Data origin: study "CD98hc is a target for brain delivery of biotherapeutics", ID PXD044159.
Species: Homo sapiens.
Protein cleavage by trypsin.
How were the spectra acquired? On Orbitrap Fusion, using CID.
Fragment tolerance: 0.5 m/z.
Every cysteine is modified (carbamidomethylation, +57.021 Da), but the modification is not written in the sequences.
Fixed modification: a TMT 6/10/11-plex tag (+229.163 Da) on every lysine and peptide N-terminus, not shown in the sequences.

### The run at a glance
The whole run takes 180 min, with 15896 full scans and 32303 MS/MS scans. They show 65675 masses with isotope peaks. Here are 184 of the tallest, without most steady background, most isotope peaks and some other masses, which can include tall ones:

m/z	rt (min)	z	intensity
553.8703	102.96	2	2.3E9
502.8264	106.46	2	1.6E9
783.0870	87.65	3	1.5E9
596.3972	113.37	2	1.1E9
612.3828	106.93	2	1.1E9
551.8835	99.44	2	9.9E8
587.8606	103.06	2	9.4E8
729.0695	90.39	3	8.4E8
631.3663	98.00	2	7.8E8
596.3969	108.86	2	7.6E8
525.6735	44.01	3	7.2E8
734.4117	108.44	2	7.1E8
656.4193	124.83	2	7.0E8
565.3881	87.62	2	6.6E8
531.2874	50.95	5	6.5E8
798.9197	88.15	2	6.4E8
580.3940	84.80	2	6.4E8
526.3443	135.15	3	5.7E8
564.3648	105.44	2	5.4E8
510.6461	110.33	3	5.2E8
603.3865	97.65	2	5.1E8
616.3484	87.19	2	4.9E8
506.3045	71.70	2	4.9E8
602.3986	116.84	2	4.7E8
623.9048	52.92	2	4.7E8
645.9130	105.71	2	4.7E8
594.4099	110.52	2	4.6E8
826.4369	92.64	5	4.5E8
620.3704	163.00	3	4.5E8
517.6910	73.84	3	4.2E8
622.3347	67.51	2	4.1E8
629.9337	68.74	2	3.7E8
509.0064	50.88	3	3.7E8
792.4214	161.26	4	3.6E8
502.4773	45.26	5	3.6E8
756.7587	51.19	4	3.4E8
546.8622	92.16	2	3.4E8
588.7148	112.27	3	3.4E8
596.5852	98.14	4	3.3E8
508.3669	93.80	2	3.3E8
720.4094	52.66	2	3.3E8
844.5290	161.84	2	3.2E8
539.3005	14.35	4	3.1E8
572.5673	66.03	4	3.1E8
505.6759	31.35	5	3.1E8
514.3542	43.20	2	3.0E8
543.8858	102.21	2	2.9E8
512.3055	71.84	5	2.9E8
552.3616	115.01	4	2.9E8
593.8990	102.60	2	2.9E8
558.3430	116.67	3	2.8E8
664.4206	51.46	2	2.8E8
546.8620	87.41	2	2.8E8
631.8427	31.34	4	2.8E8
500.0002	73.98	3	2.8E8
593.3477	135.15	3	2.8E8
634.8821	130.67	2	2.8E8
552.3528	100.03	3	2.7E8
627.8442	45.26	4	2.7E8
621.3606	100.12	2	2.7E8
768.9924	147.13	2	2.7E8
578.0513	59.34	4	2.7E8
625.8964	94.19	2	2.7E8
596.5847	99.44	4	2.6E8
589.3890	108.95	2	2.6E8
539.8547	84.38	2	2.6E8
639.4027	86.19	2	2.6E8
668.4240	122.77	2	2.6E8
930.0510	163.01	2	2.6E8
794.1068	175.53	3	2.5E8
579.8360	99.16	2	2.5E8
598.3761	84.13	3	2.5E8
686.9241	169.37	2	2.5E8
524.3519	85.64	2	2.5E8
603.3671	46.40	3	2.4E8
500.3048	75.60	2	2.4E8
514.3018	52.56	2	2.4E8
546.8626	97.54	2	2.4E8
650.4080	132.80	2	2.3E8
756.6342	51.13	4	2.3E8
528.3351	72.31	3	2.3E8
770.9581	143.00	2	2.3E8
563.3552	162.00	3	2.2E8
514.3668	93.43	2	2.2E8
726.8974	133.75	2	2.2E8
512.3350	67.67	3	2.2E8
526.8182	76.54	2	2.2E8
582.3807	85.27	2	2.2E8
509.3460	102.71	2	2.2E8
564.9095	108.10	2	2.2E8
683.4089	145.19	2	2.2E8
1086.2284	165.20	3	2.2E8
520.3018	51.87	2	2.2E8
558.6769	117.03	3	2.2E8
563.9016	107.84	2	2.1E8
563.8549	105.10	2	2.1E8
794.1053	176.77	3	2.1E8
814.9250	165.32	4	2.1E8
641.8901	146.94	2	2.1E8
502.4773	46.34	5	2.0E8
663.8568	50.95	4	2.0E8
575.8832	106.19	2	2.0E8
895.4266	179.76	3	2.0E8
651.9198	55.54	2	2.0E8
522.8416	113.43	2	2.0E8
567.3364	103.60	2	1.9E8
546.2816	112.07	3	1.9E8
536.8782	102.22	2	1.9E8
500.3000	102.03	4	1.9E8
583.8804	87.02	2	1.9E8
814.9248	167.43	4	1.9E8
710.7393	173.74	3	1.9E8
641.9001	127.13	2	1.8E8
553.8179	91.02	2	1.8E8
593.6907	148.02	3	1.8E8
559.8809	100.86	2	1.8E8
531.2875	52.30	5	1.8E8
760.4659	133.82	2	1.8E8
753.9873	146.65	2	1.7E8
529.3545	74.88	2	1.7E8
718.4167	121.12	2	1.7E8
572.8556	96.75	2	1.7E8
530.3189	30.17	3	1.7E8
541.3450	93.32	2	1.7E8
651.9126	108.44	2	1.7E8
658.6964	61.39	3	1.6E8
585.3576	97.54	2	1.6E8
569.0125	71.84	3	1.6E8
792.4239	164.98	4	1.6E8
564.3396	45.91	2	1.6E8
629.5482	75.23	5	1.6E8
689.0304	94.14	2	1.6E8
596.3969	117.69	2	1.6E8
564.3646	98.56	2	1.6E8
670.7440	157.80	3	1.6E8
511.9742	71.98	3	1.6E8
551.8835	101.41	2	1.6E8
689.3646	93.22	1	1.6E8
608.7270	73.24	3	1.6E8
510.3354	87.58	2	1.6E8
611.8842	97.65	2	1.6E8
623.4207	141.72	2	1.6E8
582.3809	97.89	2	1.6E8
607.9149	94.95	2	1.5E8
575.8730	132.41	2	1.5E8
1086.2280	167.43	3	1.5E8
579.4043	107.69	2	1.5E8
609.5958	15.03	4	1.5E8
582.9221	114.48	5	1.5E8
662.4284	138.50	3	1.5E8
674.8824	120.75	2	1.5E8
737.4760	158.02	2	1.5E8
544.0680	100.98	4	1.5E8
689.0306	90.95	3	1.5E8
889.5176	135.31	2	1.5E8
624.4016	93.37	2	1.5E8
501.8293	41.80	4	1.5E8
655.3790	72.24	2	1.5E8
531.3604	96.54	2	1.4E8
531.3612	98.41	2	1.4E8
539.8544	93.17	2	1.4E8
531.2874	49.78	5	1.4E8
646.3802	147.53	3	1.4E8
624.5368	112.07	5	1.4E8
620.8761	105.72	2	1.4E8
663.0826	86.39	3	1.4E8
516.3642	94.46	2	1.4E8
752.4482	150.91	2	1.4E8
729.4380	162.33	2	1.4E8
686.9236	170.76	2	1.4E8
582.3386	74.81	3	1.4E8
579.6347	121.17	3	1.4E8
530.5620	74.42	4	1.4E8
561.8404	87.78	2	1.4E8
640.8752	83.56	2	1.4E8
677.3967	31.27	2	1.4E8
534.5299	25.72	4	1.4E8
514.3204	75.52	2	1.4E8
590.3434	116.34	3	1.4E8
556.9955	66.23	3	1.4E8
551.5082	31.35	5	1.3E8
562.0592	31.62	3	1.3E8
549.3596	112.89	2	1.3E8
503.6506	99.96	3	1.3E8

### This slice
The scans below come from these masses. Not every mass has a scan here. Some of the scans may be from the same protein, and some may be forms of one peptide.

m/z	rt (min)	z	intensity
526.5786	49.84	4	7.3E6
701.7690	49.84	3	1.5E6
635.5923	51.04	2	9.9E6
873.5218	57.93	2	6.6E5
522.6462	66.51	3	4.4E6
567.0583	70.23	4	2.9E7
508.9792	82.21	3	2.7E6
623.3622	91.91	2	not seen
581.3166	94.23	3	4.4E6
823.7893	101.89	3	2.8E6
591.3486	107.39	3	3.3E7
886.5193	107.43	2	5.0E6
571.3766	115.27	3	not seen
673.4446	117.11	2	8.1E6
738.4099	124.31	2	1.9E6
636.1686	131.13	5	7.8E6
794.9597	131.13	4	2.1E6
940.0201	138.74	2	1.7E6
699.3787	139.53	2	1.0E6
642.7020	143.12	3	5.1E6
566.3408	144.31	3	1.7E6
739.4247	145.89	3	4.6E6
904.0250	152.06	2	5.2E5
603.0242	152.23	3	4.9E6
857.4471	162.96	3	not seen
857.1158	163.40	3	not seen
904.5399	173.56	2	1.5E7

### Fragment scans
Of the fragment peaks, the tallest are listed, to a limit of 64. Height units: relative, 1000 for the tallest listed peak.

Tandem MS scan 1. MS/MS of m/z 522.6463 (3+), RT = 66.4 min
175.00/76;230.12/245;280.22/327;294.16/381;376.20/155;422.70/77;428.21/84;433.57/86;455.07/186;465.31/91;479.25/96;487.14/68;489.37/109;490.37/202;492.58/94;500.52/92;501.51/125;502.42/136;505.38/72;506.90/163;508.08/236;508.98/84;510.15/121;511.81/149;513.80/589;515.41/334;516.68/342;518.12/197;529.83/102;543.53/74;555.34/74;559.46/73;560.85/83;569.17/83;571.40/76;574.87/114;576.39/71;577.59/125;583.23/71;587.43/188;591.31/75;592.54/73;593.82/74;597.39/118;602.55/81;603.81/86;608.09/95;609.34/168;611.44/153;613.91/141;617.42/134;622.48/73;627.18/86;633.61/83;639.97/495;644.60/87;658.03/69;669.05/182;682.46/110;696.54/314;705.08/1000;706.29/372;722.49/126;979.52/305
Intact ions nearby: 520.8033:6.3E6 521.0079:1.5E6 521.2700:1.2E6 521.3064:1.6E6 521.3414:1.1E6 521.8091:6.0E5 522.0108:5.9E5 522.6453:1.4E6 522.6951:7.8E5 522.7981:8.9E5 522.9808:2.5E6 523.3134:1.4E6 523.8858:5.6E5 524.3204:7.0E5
Ions assigned: {"175.00": "y1", "609.34": "y5", "722.49": "y6", "979.52": "y8", "490.37": "y8^2", "587.43": "b1", "294.16": "b1^2", "422.70": "b3^2", "479.25": "b4^2", "529.83": "b5^2", "611.44": "b6^2", "639.97": "b7^2", "696.54": "b8^2", "591.31": "y5-H2O", "602.55": "b6-H2O^2", "559.46": "a1", "516.68": "prec-H2O^3"}
Candidate sequences:
1. KPCITYGLR, near certain, 99%
Protein: Cytosolic non-specific dipeptidase (CNDP2, Q96KP4)

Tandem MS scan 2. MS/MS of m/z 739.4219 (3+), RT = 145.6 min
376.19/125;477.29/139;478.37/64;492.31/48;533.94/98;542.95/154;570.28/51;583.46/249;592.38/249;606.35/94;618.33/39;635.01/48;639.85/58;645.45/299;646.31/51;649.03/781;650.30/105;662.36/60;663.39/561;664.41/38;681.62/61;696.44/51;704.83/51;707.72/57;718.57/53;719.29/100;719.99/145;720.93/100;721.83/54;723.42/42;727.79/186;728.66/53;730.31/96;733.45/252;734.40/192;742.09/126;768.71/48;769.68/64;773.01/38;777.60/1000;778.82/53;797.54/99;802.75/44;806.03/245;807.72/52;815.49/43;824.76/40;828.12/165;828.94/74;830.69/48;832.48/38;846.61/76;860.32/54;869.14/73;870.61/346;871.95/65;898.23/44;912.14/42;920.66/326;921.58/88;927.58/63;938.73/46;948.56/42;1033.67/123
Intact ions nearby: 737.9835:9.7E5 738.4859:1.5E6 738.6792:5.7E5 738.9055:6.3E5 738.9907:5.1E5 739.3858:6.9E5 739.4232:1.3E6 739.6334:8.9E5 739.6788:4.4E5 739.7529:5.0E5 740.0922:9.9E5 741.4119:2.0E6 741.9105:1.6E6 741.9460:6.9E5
Ions assigned: {"376.19": "y1", "477.29": "y2", "606.35": "y3", "663.39": "y4", "734.40": "y5", "1033.67": "y7", "846.61": "b6", "492.31": "b7^2", "542.95": "b8^2", "592.38": "b9^2", "649.03": "b10^2", "742.09": "b11^2", "777.60": "b12^2", "806.03": "b13^2", "870.61": "b14^2", "645.45": "y4-H2O", "533.94": "b8-H2O^2", "583.46": "b9-H2O^2", "920.66": "y6 or b15^2", "664.41": "y4 13C"}
Candidate sequences:
1. ALLSTMHTVLWAGETK, near certain, 99%
Protein: Auxilin (DNAJC6, O75061)

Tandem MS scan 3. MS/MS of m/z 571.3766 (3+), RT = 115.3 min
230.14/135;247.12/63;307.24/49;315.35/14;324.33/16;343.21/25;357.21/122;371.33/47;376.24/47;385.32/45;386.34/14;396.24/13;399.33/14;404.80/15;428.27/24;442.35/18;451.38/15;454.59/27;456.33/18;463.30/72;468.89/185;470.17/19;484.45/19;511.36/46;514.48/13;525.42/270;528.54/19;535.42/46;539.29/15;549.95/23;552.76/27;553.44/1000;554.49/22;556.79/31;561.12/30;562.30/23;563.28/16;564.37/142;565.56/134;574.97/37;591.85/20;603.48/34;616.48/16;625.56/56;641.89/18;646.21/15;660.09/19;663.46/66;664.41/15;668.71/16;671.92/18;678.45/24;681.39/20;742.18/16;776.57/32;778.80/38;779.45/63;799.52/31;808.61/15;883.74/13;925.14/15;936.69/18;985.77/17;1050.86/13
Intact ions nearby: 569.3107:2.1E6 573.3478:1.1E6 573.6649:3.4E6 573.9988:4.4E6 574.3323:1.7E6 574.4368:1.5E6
Ions assigned: {"376.24": "y1", "463.30": "y2", "564.37": "y3", "663.46": "y4", "776.57": "y5", "468.89": "b6^2", "525.42": "b7^2", "574.97": "b8^2", "625.56": "b9^2", "549.95": "y8-H2O^2", "678.45": "b4-NH3", "664.41": "y4 13C"}
Candidate sequences:
1. RPLVLQLVTSK, near certain, 99%
Protein: Dynamin-3 (DNM3, Q9UQ16)

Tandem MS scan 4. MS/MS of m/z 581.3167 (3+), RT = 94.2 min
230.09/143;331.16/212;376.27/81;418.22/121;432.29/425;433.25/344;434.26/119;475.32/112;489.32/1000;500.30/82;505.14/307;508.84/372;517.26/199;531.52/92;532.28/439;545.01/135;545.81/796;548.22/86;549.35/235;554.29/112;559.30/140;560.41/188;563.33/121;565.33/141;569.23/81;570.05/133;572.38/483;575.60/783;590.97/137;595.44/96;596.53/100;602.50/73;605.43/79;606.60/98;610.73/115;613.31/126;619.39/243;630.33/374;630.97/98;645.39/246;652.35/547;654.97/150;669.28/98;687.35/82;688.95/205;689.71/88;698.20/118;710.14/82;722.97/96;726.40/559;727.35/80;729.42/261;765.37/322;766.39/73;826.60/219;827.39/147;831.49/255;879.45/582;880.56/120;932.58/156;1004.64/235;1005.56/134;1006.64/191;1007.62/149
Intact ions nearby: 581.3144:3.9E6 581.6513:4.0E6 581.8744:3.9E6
Ions assigned: {"505.14": "y4", "652.35": "y5", "765.37": "y6", "879.45": "y7", "508.84": "y8^2", "565.33": "y9^2", "613.31": "b4", "726.40": "b5", "432.29": "b6^2", "489.32": "b7^2", "545.81": "b8^2", "619.39": "b9^2", "654.97": "b10^2", "575.60": "prec-H2O^3", "727.35": "b5 13C", "766.39": "y6 13C", "880.56": "y7 13C"}
Candidate sequences:
1. QAPSLHNLFAVCR, near certain, 99%
Protein: Auxilin (DNAJC6, O75061)

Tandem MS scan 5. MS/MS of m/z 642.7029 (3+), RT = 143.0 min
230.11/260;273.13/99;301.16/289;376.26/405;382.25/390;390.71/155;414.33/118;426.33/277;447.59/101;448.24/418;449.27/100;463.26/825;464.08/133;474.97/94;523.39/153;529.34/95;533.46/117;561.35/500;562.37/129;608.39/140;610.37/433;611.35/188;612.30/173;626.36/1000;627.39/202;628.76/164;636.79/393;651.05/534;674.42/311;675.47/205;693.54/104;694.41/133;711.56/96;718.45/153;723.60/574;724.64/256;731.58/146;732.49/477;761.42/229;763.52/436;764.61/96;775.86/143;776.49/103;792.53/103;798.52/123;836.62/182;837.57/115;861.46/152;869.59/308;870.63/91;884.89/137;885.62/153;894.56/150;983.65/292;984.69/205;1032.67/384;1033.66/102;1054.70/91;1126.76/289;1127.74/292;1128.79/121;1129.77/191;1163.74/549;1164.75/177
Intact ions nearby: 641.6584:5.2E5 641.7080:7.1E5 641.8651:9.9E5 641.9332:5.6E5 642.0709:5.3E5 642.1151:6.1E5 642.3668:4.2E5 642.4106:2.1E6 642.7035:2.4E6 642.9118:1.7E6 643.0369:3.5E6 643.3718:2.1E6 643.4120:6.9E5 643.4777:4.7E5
Ions assigned: {"376.26": "y1", "463.26": "y2", "626.36": "y3", "763.52": "y4", "894.56": "y5", "529.34": "y6^2", "792.53": "y12^2", "711.56": "b5", "798.52": "b6", "869.59": "b7", "1032.67": "b8", "1163.74": "b9", "651.05": "b10^2", "732.49": "b11^2", "775.86": "b12^2", "693.54": "b5-H2O", "426.33": "b7-H2O^2", "723.60": "b11-H2O^2", "382.25": "b2-H2O or y4^2", "608.39": "y8^2 or y3-H2O", "636.79": "prec-H2O^3", "464.08": "y2 13C", "627.39": "y3 13C", "764.61": "y4 13C", "870.63": "b7 13C", "1033.66": "b8 13C", "1164.75": "b9 13C"}
Candidate sequences:
1. LGVIVSAYMHYSK, near certain, 99%
Protein: Tensin-2 (TNS2, Q63HR2)

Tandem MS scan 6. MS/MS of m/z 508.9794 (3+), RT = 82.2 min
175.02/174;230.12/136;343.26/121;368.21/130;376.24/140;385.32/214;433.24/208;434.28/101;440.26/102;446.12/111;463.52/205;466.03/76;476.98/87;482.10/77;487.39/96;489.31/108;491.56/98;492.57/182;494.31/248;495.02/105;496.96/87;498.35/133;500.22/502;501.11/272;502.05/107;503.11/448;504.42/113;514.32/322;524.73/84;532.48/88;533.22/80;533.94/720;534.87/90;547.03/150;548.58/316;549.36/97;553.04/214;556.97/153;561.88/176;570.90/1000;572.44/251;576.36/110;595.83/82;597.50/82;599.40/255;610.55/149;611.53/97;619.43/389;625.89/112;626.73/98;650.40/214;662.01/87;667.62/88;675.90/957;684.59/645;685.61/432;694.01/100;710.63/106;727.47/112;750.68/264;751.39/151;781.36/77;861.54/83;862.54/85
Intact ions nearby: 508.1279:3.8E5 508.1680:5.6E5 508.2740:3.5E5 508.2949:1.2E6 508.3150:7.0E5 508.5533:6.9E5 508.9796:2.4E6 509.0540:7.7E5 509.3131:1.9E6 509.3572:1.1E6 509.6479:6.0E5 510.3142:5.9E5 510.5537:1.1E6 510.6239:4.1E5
Ions assigned: {"175.02": "y1", "385.32": "y3", "498.35": "y4", "599.40": "y5", "727.47": "y6", "514.32": "b7^2", "570.90": "b8^2", "619.43": "b9^2", "675.90": "b10^2", "368.21": "y3-NH3", "440.26": "b2-NH3", "650.40": "b4-NH3", "781.36": "b5-NH3", "503.11": "prec-H2O^3"}
Candidate sequences:
1. ARPLMQTLPLR, near certain, 99%
Protein: Echinoderm microtubule-associated protein-like 1 (EML1, O00423)

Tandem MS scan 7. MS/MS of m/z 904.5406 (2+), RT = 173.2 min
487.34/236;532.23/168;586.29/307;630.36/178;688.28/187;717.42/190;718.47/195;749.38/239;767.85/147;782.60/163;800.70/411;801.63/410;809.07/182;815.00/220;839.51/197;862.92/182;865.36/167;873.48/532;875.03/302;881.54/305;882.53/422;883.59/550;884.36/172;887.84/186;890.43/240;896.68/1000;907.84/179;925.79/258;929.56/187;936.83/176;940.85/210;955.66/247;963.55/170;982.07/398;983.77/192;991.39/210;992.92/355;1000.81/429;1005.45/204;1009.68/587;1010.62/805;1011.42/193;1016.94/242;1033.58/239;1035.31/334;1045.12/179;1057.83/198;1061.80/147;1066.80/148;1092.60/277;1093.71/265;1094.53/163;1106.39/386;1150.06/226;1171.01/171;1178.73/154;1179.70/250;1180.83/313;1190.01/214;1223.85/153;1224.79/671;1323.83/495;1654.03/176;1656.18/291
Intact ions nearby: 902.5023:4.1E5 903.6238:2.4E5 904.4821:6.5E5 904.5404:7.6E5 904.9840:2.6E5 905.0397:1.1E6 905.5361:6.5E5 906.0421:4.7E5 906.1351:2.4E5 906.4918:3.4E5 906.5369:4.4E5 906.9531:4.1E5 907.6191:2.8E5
Ions assigned: {"881.54": "y5", "1178.73": "y8", "630.36": "b4", "717.42": "b5"}
Candidate sequences:
1. SITVSPIPFFNK, very likely, 90%
Protein: Auxilin (DNAJC6, O75061)

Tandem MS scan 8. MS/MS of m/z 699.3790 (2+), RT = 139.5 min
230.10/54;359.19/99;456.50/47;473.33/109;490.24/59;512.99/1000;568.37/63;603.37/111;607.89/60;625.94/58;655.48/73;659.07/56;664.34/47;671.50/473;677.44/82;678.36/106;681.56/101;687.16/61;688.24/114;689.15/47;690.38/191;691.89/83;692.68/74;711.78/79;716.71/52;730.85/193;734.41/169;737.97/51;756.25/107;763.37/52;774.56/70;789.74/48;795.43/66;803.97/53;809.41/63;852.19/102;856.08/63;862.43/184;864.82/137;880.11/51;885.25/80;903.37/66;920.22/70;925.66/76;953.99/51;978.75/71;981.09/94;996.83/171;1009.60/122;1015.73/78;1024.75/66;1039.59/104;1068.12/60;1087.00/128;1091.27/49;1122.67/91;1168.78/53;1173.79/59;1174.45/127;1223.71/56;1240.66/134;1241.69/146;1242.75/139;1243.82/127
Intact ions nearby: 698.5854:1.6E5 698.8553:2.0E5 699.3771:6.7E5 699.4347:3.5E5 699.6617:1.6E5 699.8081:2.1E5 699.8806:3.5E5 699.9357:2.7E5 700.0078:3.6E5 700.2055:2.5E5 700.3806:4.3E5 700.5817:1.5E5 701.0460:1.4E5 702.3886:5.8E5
Ions assigned: {"664.34": "y5", "795.43": "y6", "1039.59": "y8", "359.19": "b1", "490.24": "b2", "603.37": "b3", "734.41": "b4", "862.43": "b5", "1009.60": "b6", "1122.67": "b7", "1223.71": "b8", "690.38": "prec-H2O^2"}
Candidate sequences:
1. EMIMQFITR, very likely, 90%
Protein: Dynamin-3 (DNM3, Q9UQ16)

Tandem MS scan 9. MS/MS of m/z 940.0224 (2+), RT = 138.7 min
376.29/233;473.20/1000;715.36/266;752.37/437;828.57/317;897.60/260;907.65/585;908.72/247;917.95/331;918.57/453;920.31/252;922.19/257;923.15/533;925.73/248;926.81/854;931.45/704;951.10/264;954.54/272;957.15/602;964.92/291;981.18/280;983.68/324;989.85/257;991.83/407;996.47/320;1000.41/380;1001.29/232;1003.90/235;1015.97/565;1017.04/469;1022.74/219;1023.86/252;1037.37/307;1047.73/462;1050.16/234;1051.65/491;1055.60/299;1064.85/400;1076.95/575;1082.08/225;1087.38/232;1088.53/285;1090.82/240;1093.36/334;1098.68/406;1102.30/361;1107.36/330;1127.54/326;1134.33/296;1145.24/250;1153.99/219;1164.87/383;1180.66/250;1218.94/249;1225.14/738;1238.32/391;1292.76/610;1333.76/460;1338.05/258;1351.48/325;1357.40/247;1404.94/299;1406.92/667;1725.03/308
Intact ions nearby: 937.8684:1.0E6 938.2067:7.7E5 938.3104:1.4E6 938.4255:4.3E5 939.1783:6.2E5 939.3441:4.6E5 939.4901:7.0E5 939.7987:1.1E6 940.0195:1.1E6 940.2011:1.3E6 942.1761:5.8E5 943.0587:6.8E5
Ions assigned: {"376.29": "y1", "473.20": "y2", "715.36": "y4", "828.57": "y5", "1127.54": "y7", "1404.94": "y9", "752.37": "b4", "1051.65": "b6", "1164.87": "b7", "1292.76": "b8", "1406.92": "b9", "931.45": "prec-H2O^2"}
Candidate sequences:
1. NMYNWLLQNPK, near certain, 99%
Protein: Auxilin (DNAJC6, O75061)

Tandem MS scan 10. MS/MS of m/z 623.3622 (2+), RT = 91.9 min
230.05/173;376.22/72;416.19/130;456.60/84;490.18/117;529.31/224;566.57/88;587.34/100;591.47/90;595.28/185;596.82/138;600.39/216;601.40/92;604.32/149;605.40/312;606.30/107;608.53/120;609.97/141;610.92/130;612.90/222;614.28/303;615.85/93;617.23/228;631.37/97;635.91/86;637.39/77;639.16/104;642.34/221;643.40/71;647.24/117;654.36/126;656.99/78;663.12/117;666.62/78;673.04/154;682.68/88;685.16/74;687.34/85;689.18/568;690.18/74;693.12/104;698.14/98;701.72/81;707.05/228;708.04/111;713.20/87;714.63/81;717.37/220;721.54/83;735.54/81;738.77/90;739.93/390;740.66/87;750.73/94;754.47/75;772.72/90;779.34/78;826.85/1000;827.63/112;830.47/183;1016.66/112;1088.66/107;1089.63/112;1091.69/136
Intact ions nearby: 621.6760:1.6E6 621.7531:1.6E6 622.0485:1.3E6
Ions assigned: {"604.32": "y6", "717.37": "y7", "830.47": "y8", "416.19": "b1", "529.31": "b2", "642.34": "b3", "490.18": "y5-NH3", "721.54": "b4-H2O", "614.28": "prec-H2O^2", "643.40": "b3 13C"}
Candidate sequences:
1. WILPSSSAR, very likely, 95%
Protein: Huntingtin (HTT, P42858)

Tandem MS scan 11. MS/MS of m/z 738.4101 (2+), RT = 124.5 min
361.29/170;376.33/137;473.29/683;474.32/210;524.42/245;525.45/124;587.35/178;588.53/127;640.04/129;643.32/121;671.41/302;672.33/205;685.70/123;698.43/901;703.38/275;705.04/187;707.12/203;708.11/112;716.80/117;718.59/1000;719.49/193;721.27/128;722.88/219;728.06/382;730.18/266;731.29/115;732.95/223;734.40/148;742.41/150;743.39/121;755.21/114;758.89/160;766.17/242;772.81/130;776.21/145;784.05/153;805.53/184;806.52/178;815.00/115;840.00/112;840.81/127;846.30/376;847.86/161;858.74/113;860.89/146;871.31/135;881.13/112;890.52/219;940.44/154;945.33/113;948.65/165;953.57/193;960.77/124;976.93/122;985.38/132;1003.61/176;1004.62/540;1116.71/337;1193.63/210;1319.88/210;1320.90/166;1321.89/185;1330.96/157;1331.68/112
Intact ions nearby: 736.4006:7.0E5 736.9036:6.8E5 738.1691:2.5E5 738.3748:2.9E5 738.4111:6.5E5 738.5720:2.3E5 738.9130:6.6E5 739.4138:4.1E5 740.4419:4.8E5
Ions assigned: {"376.33": "y1", "473.29": "y2", "587.35": "y3", "734.40": "y4", "805.53": "y5", "361.29": "b1", "524.42": "b2", "671.41": "b3", "742.41": "b4", "1003.61": "b6", "643.32": "a3", "474.32": "y2 13C"}
Candidate sequences:
1. MYFAFNPK, near certain, 99%
Protein: Insulin-like growth factor 1 receptor (IGF1R, P08069)

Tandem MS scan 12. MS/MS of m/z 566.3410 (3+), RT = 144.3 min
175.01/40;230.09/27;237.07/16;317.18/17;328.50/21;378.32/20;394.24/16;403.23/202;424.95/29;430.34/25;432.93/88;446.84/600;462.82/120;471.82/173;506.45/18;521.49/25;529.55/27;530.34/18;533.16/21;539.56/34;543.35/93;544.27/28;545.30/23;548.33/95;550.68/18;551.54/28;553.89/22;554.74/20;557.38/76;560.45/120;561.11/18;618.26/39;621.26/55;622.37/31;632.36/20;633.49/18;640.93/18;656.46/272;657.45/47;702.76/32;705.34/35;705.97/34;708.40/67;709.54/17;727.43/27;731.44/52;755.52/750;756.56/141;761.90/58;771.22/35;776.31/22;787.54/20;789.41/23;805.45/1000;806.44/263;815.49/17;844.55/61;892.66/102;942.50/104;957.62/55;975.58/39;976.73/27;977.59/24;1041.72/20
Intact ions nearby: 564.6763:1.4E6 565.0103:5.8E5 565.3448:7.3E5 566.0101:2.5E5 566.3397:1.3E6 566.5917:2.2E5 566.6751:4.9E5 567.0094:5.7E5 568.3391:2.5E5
Ions assigned: {"621.26": "y4", "708.40": "y5", "805.45": "y6", "403.23": "y6^2", "942.50": "y7", "471.82": "y7^2", "521.49": "y8^2", "317.18": "b1", "430.34": "b2", "543.35": "b3", "656.46": "b4", "755.52": "b5", "892.66": "b6", "446.84": "b6^2", "705.34": "b10^2", "761.90": "b11^2", "462.82": "y7-H2O^2", "560.45": "prec-H2O^3", "544.27": "b3 13C", "657.45": "b4 13C", "709.54": "y5 13C", "756.56": "b5 13C", "806.44": "y6 13C"}
Candidate sequences:
1. SLIIVHPSWFIR, near certain, 99%
Protein: BCL2/adenovirus E1B 19 kDa protein-interacting protein 2 (BNIP2, Q12982) (or a close relative)

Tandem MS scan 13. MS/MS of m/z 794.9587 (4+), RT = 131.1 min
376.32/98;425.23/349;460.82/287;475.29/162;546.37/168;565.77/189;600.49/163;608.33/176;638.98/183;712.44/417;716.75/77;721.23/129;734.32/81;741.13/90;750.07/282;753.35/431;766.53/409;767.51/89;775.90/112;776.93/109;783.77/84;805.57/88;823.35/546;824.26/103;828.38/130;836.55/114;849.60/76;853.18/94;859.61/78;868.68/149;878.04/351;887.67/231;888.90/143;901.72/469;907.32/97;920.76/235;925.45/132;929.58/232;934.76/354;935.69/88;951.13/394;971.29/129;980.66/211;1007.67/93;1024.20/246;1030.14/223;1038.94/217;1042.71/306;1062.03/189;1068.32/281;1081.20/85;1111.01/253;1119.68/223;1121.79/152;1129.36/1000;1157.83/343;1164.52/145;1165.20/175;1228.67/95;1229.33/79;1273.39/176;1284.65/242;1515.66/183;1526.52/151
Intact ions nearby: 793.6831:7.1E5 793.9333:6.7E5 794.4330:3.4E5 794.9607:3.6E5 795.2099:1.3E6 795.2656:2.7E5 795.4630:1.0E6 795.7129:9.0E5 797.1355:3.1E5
Ions assigned: {"376.32": "y1", "475.29": "y2", "546.37": "y3", "766.53": "y5", "929.58": "y6", "1042.71": "y7", "638.98": "y9^2", "716.75": "y10^2", "887.67": "y13^2", "980.66": "y14^2", "1024.20": "y15^2", "1129.36": "y17^2", "753.35": "y17^3", "1228.67": "y19^2", "608.33": "b3", "849.60": "b5", "425.23": "b5^2", "920.76": "b6", "460.82": "b6^2", "951.13": "b14^2", "1068.32": "b16^2", "712.44": "b16^3", "878.04": "b20^3", "901.72": "b21^3", "934.76": "b22^3", "823.35": "y12^2 or b12^2", "767.51": "y5 13C"}
Candidate sequences:
1. LQHIQAPLSWELVRPHIYGYAVK, near certain, 99%
Protein: Thiol S-methyltransferase TMT1A (TMT1A, Q9H8H3)

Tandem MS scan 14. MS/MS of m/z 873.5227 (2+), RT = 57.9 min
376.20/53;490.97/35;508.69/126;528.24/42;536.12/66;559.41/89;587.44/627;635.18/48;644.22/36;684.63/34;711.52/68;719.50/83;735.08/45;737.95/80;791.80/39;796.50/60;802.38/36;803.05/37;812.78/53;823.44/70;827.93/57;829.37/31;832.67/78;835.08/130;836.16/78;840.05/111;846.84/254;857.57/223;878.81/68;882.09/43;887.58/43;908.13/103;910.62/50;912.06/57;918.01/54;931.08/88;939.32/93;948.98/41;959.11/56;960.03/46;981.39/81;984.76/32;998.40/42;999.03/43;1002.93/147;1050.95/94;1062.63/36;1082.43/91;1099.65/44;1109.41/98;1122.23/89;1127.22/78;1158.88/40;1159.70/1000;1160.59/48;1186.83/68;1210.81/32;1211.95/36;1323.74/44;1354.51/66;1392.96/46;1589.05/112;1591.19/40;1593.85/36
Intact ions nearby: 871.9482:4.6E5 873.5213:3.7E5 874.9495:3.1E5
Ions assigned: {"376.20": "y1", "536.12": "y2", "635.18": "y3", "1062.63": "y7", "1159.70": "y8", "587.44": "b1", "684.63": "b2", "1210.81": "b7", "559.41": "a1", "1160.59": "y8 13C"}
Candidate sequences:
1. KPPVCAVCK, very likely, 95%
Protein: Tensin-2 (TNS2, Q63HR2)

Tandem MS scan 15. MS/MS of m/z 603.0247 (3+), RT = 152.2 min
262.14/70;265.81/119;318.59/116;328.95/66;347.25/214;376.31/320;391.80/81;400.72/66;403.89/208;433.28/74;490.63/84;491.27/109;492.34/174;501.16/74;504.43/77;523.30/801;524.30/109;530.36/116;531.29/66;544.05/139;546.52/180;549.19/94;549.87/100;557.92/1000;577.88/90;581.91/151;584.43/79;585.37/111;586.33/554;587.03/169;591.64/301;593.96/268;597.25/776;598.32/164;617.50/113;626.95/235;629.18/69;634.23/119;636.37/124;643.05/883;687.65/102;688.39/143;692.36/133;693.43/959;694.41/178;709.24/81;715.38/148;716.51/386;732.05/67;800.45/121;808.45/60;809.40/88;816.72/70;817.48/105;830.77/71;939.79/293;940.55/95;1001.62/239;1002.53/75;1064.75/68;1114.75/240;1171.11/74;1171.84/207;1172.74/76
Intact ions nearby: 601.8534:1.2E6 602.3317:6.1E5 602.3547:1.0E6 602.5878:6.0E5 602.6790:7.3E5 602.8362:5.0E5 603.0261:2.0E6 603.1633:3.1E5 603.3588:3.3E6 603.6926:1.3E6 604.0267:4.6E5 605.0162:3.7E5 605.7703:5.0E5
Ions assigned: {"376.31": "y1", "523.30": "y2", "262.14": "y2^2", "636.37": "y3", "693.43": "y4", "347.25": "y4^2", "403.89": "y5^2", "504.43": "y7^2", "800.45": "b5", "1001.62": "b7", "1114.75": "b8", "557.92": "b8^2", "1171.84": "b9", "643.05": "b10^2", "716.51": "b11^2", "492.34": "b7-H2O^2", "586.33": "b9^2 or b3", "597.25": "prec-H2O^3", "524.30": "y2 13C", "694.41": "y4 13C", "1002.53": "b7 13C", "1172.74": "b9 13C"}
Candidate sequences:
1. GWLTISNIGIM[Oxidation]K, near certain, 99%
Protein: Dynamin-3 (DNM3, Q9UQ16)

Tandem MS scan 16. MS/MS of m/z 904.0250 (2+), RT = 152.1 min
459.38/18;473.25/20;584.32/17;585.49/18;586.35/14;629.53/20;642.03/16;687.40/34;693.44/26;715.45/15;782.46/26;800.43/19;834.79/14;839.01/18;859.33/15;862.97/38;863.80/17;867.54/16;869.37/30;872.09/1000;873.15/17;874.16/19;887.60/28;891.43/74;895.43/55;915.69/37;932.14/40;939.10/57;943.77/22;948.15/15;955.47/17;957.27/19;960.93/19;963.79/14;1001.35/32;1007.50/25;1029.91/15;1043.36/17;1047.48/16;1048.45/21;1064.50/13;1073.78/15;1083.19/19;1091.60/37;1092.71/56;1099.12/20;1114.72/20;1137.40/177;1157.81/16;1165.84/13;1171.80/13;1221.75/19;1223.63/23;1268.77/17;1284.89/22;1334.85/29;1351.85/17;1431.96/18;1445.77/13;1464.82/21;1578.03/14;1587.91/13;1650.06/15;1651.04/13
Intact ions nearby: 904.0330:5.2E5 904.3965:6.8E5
Ions assigned: {"693.44": "y4", "1007.50": "y7", "1334.85": "y10", "473.25": "b2", "687.40": "b4", "887.60": "b6", "1001.35": "b7", "1284.89": "b10", "782.46": "b5-H2O", "869.37": "b6-H2O"}
Candidate sequences:
1. GWLTISNIGIM[Oxidation]K, very likely, 90%
Protein: Dynamin-3 (DNM3, Q9UQ16)

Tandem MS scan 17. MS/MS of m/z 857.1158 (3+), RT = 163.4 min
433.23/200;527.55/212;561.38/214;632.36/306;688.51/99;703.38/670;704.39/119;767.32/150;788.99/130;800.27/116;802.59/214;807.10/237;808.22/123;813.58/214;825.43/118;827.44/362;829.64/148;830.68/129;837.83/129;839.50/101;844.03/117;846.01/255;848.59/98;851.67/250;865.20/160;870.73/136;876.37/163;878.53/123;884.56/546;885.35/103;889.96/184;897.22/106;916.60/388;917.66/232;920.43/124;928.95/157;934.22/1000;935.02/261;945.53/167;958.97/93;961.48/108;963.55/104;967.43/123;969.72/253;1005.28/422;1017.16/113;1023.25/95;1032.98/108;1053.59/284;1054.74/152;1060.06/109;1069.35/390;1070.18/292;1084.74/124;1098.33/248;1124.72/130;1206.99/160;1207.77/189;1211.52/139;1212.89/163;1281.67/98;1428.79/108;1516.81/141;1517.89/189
Ions assigned: {"433.23": "y2", "561.38": "y3", "632.36": "y4", "703.38": "y5", "802.59": "y6", "916.60": "y7", "1053.59": "y8", "1124.72": "y9", "967.43": "b6", "1098.33": "b7", "1211.52": "b8", "1516.81": "b11", "827.44": "b12^2", "884.56": "b13^2", "934.22": "b14^2", "969.72": "b15^2", "1005.28": "b16^2", "1069.35": "b17^2 or y17^2", "704.39": "y5 13C", "917.66": "y7 13C", "1054.74": "y8 13C"}
Candidate sequences:
1. SDIYVCMISFAHNVAAQGK, near certain, 99%
Protein: Rab GDP dissociation inhibitor beta (GDI2, P50395)

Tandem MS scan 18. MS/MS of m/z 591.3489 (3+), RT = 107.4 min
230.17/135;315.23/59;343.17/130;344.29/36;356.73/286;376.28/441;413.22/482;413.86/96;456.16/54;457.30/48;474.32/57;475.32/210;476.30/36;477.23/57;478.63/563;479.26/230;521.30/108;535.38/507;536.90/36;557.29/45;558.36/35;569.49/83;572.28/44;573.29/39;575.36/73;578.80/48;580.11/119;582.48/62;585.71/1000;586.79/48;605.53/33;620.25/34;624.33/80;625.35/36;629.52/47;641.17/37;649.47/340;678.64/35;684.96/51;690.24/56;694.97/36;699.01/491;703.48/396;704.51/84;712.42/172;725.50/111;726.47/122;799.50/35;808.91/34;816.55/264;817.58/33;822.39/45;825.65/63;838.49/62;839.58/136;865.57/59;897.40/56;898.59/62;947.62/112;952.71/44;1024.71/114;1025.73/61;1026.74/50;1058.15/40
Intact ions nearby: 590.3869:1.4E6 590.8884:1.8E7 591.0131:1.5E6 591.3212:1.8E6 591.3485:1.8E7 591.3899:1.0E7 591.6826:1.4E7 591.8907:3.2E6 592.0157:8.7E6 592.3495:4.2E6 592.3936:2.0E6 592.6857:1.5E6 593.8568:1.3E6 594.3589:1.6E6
Ions assigned: {"376.28": "y1", "475.32": "y2", "703.48": "y4", "816.55": "y5", "947.62": "y6", "474.32": "y6^2", "575.36": "b3", "712.42": "b4", "356.73": "b4^2", "825.65": "b5", "413.22": "b5^2", "478.63": "b6^2", "535.38": "b7^2", "649.47": "b9^2", "699.01": "b10^2", "799.50": "y5-NH3", "585.71": "prec-H2O^3", "476.30": "y2 13C", "704.51": "y4 13C", "817.58": "y5 13C"}
Candidate sequences:
1. TIMHLMINNVK, near certain, 99%
Protein: Dynamin-3 (DNM3, Q9UQ16)

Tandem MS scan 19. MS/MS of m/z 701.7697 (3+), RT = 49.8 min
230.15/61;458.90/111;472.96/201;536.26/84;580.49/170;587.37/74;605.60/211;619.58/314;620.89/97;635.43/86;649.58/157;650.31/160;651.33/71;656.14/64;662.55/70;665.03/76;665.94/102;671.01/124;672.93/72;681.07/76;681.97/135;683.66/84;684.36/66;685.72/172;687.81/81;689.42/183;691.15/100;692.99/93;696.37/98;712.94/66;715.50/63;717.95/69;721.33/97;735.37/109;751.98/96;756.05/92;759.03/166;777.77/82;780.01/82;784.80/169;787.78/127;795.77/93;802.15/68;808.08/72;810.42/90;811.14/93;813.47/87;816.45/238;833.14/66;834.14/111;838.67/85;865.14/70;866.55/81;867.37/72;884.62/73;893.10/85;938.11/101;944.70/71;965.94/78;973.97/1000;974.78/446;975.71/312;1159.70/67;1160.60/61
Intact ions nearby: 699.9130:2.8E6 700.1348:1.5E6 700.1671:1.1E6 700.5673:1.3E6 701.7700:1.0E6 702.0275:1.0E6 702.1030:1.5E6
Compared with scan 14, this peptide measures about 357.26 Da heavier. Recurring here: that scan's b1, y2, y3 and y8.
Ions assigned: {"536.26": "y2", "635.43": "y3", "866.55": "y5", "1159.70": "y8", "580.49": "y8^2", "759.03": "y9^2", "587.37": "b1", "944.70": "b2", "472.96": "b2^2", "619.58": "b5^2", "735.37": "b7^2", "784.80": "b8^2", "689.42": "y4-NH3", "1160.60": "y8 13C"}
Candidate sequences:
1. KKPPVCAVCK, near certain, 99%
Protein: Tensin-2 (TNS2, Q63HR2)

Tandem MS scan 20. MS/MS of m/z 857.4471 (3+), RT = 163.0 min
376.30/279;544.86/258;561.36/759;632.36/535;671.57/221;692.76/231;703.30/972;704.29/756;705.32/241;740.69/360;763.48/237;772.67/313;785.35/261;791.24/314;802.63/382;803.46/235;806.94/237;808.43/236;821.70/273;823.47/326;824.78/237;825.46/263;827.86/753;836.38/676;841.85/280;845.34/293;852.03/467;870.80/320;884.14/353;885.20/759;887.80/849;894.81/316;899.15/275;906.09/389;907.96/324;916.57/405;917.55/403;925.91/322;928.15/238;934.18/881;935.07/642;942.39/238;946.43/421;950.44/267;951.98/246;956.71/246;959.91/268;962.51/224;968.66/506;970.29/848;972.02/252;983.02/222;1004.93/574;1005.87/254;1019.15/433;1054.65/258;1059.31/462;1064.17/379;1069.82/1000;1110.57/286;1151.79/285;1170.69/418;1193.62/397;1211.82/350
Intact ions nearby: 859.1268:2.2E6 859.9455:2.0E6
Ions assigned: {"376.30": "y1", "561.36": "y3", "632.36": "y4", "703.30": "y5", "916.57": "y7", "1069.82": "y17^2", "827.86": "b12^2", "934.18": "b14^2", "1004.93": "b16^2", "1193.62": "b8-H2O"}
Candidate sequences:
1. SDIYVCMISFAHNVAAQGK with an M+1 precursor, long shot, 30%
2. SDIYVCMISFAHN[Deamidated]VAAQGK, long shot, 30%
3. something unlisted, toss-up, 40%
The extra dalton could be deamidation or an isotope peak.
Protein: Rab GDP dissociation inhibitor beta (GDI2, P50395), if the peptide is right

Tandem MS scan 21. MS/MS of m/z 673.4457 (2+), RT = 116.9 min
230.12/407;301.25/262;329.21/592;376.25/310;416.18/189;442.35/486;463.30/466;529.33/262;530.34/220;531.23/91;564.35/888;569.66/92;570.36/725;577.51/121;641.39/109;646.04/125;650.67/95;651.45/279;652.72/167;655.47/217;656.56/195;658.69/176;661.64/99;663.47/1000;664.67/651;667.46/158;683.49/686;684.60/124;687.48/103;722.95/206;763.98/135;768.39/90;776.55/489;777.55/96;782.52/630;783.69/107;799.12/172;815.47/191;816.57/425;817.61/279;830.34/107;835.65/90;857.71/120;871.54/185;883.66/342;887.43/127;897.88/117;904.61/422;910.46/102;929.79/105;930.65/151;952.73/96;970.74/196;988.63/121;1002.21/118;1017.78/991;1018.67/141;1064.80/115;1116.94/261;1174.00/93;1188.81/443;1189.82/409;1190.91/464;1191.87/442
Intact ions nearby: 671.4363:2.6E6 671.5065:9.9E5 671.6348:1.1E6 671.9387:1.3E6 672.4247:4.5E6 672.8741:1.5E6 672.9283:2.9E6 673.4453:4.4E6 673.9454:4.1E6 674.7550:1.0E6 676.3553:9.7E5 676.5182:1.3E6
Against scan 3, this peptide measures about 366.23 Da lighter. The peaks in common include that scan's y1, y2, y3, y4 and y5.
Ions assigned: {"376.25": "y1", "463.30": "y2", "564.35": "y3", "663.47": "y4", "776.55": "y5", "904.61": "y6", "1017.78": "y7", "329.21": "b1", "442.35": "b2", "570.36": "b3", "683.49": "b4", "782.52": "b5", "883.66": "b6", "970.74": "b7", "952.73": "b7-H2O", "301.25": "a1", "655.47": "a4", "684.60": "b4 13C", "777.55": "y5 13C", "783.69": "b5 13C", "1018.67": "y7 13C"}
Candidate sequences:
1. VLQLVTSK, near certain, 99%
Protein: Dynamin-3 (DNM3, Q9UQ16)

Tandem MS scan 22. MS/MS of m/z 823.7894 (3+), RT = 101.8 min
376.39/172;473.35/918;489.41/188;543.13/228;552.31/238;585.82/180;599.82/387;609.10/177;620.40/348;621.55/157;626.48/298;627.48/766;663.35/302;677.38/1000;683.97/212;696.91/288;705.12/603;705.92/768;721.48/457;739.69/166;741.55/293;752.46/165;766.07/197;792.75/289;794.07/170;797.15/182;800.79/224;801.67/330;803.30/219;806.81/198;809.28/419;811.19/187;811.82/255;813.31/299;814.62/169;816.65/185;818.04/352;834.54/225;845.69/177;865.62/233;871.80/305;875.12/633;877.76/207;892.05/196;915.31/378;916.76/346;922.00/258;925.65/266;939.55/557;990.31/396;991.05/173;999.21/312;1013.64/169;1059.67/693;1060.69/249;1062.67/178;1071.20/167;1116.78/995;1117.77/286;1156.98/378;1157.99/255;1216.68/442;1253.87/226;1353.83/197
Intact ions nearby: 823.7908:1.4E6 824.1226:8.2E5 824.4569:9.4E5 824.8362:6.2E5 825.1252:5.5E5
Ions assigned: {"376.39": "y1", "473.35": "y2", "620.40": "y3", "721.48": "y4", "834.54": "y5", "1059.67": "y7", "1116.78": "y8", "1253.87": "y9", "627.48": "y9^2", "683.97": "y10^2", "814.62": "y12^2", "1071.20": "y16^2", "741.55": "b4", "552.31": "b7^2", "1216.68": "b8", "609.10": "b8^2", "1353.83": "b9", "677.38": "b9^2", "705.92": "b10^2", "875.12": "b13^2", "925.65": "b14^2", "999.21": "b15^2", "599.82": "b8-H2O^2", "696.91": "b10-H2O^2", "818.04": "prec-H2O^3", "621.55": "y3 13C", "1060.69": "y7 13C", "1117.77": "y8 13C"}
Candidate sequences:
1. VQFHTCTIHGPQLTFPK, near certain, 99%
Protein: Tensin-2 (TNS2, Q63HR2)

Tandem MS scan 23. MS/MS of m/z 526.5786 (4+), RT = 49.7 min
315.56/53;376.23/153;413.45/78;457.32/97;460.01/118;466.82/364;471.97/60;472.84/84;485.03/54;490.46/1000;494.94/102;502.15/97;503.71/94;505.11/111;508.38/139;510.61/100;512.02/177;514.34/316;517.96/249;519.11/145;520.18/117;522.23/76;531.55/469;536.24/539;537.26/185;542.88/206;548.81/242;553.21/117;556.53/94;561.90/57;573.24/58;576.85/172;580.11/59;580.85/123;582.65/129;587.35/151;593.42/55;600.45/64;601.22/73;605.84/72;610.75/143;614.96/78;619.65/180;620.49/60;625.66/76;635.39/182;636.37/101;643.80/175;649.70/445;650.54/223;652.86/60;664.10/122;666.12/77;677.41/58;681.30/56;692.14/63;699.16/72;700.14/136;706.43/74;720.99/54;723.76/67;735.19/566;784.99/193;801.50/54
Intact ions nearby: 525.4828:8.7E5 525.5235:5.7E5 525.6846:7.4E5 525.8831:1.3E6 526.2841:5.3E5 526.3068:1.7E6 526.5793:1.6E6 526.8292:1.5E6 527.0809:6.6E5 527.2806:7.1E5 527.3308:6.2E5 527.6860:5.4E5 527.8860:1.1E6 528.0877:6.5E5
Same neutral mass as scan 19, in a different charge state and at about the same time. Shared peaks include scan 19's b1, b2^2, b5^2, b7^2, y2 and y3.
Ions assigned: {"376.23": "y1", "536.24": "y2", "635.39": "y3", "706.43": "y4", "531.55": "y7^2", "587.35": "b1", "472.84": "b2^2", "619.65": "b5^2", "466.82": "b6^3", "735.19": "b7^2", "490.46": "b7^3", "537.26": "y2 13C"}
Candidate sequences:
1. KKPPVCAVCK, near certain, 98%
Protein: Tensin-2 (TNS2, Q63HR2)

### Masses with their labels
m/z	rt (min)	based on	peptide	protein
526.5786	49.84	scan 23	KKPPVCAVCK	TNS2
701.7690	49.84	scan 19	KKPPVCAVCK	TNS2
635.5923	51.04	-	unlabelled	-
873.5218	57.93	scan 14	KPPVCAVCK	TNS2
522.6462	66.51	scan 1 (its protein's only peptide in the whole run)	KPCITYGLR	CNDP2 (rests on one peptide)
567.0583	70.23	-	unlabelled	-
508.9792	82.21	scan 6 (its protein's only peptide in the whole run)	ARPLMQTLPLR	EML1 (rests on one peptide)
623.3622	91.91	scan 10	WILPSSSAR	HTT
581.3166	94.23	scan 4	QAPSLHNLFAVCR	DNAJC6
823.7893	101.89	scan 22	VQFHTCTIHGPQLTFPK	TNS2
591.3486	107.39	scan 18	TIMHLMINNVK	DNM3
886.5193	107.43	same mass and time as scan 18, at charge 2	TIMHLMINNVK	DNM3
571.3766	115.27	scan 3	RPLVLQLVTSK	DNM3
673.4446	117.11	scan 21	VLQLVTSK	DNM3
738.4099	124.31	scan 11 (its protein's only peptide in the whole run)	MYFAFNPK	IGF1R (rests on one peptide)
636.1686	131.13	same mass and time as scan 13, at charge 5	LQHIQAPLSWELVRPHIYGYAVK	TMT1A
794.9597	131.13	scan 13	LQHIQAPLSWELVRPHIYGYAVK	TMT1A
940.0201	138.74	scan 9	NMYNWLLQNPK	DNAJC6
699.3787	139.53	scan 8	EMIMQFITR	DNM3
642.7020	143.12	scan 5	LGVIVSAYMHYSK	TNS2
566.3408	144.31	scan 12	SLIIVHPSWFIR	BNIP2 (or a close relative)
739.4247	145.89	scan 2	ALLSTMHTVLWAGETK	DNAJC6
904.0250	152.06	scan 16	GWLTISNIGIM[Oxidation]K	DNM3
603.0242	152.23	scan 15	GWLTISNIGIM[Oxidation]K	DNM3
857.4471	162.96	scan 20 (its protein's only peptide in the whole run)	SDIYVCMISFAHNVAAQGK with an M+1 precursor (only a guess)	GDI2, if the peptide is right (rests on one peptide)
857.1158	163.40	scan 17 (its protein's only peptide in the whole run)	SDIYVCMISFAHNVAAQGK	GDI2 (rests on one peptide)
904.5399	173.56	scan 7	SITVSPIPFFNK	DNAJC6

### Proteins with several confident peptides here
- Scans 2, 4, 7 and 9: 4 peptides of Auxilin (DNAJC6, O75061). These scans cover residues 134-157, 235-246 and 835-850 of its 913 residues.
- Scans 3, 8, 15, 16, 18 and 21: 5 peptides of Dynamin-3 (DNM3, Q9UQ16). These scans cover residues 67-77, 158-166, 530-541 and 684-694 of its 869 residues.
- Scans 5, 14, 19, 22 and 23: 4 peptides of Tensin-2 (TNS2, Q63HR2). These scans cover residues 41-50, 238-250 and 384-400 of its 1409 residues.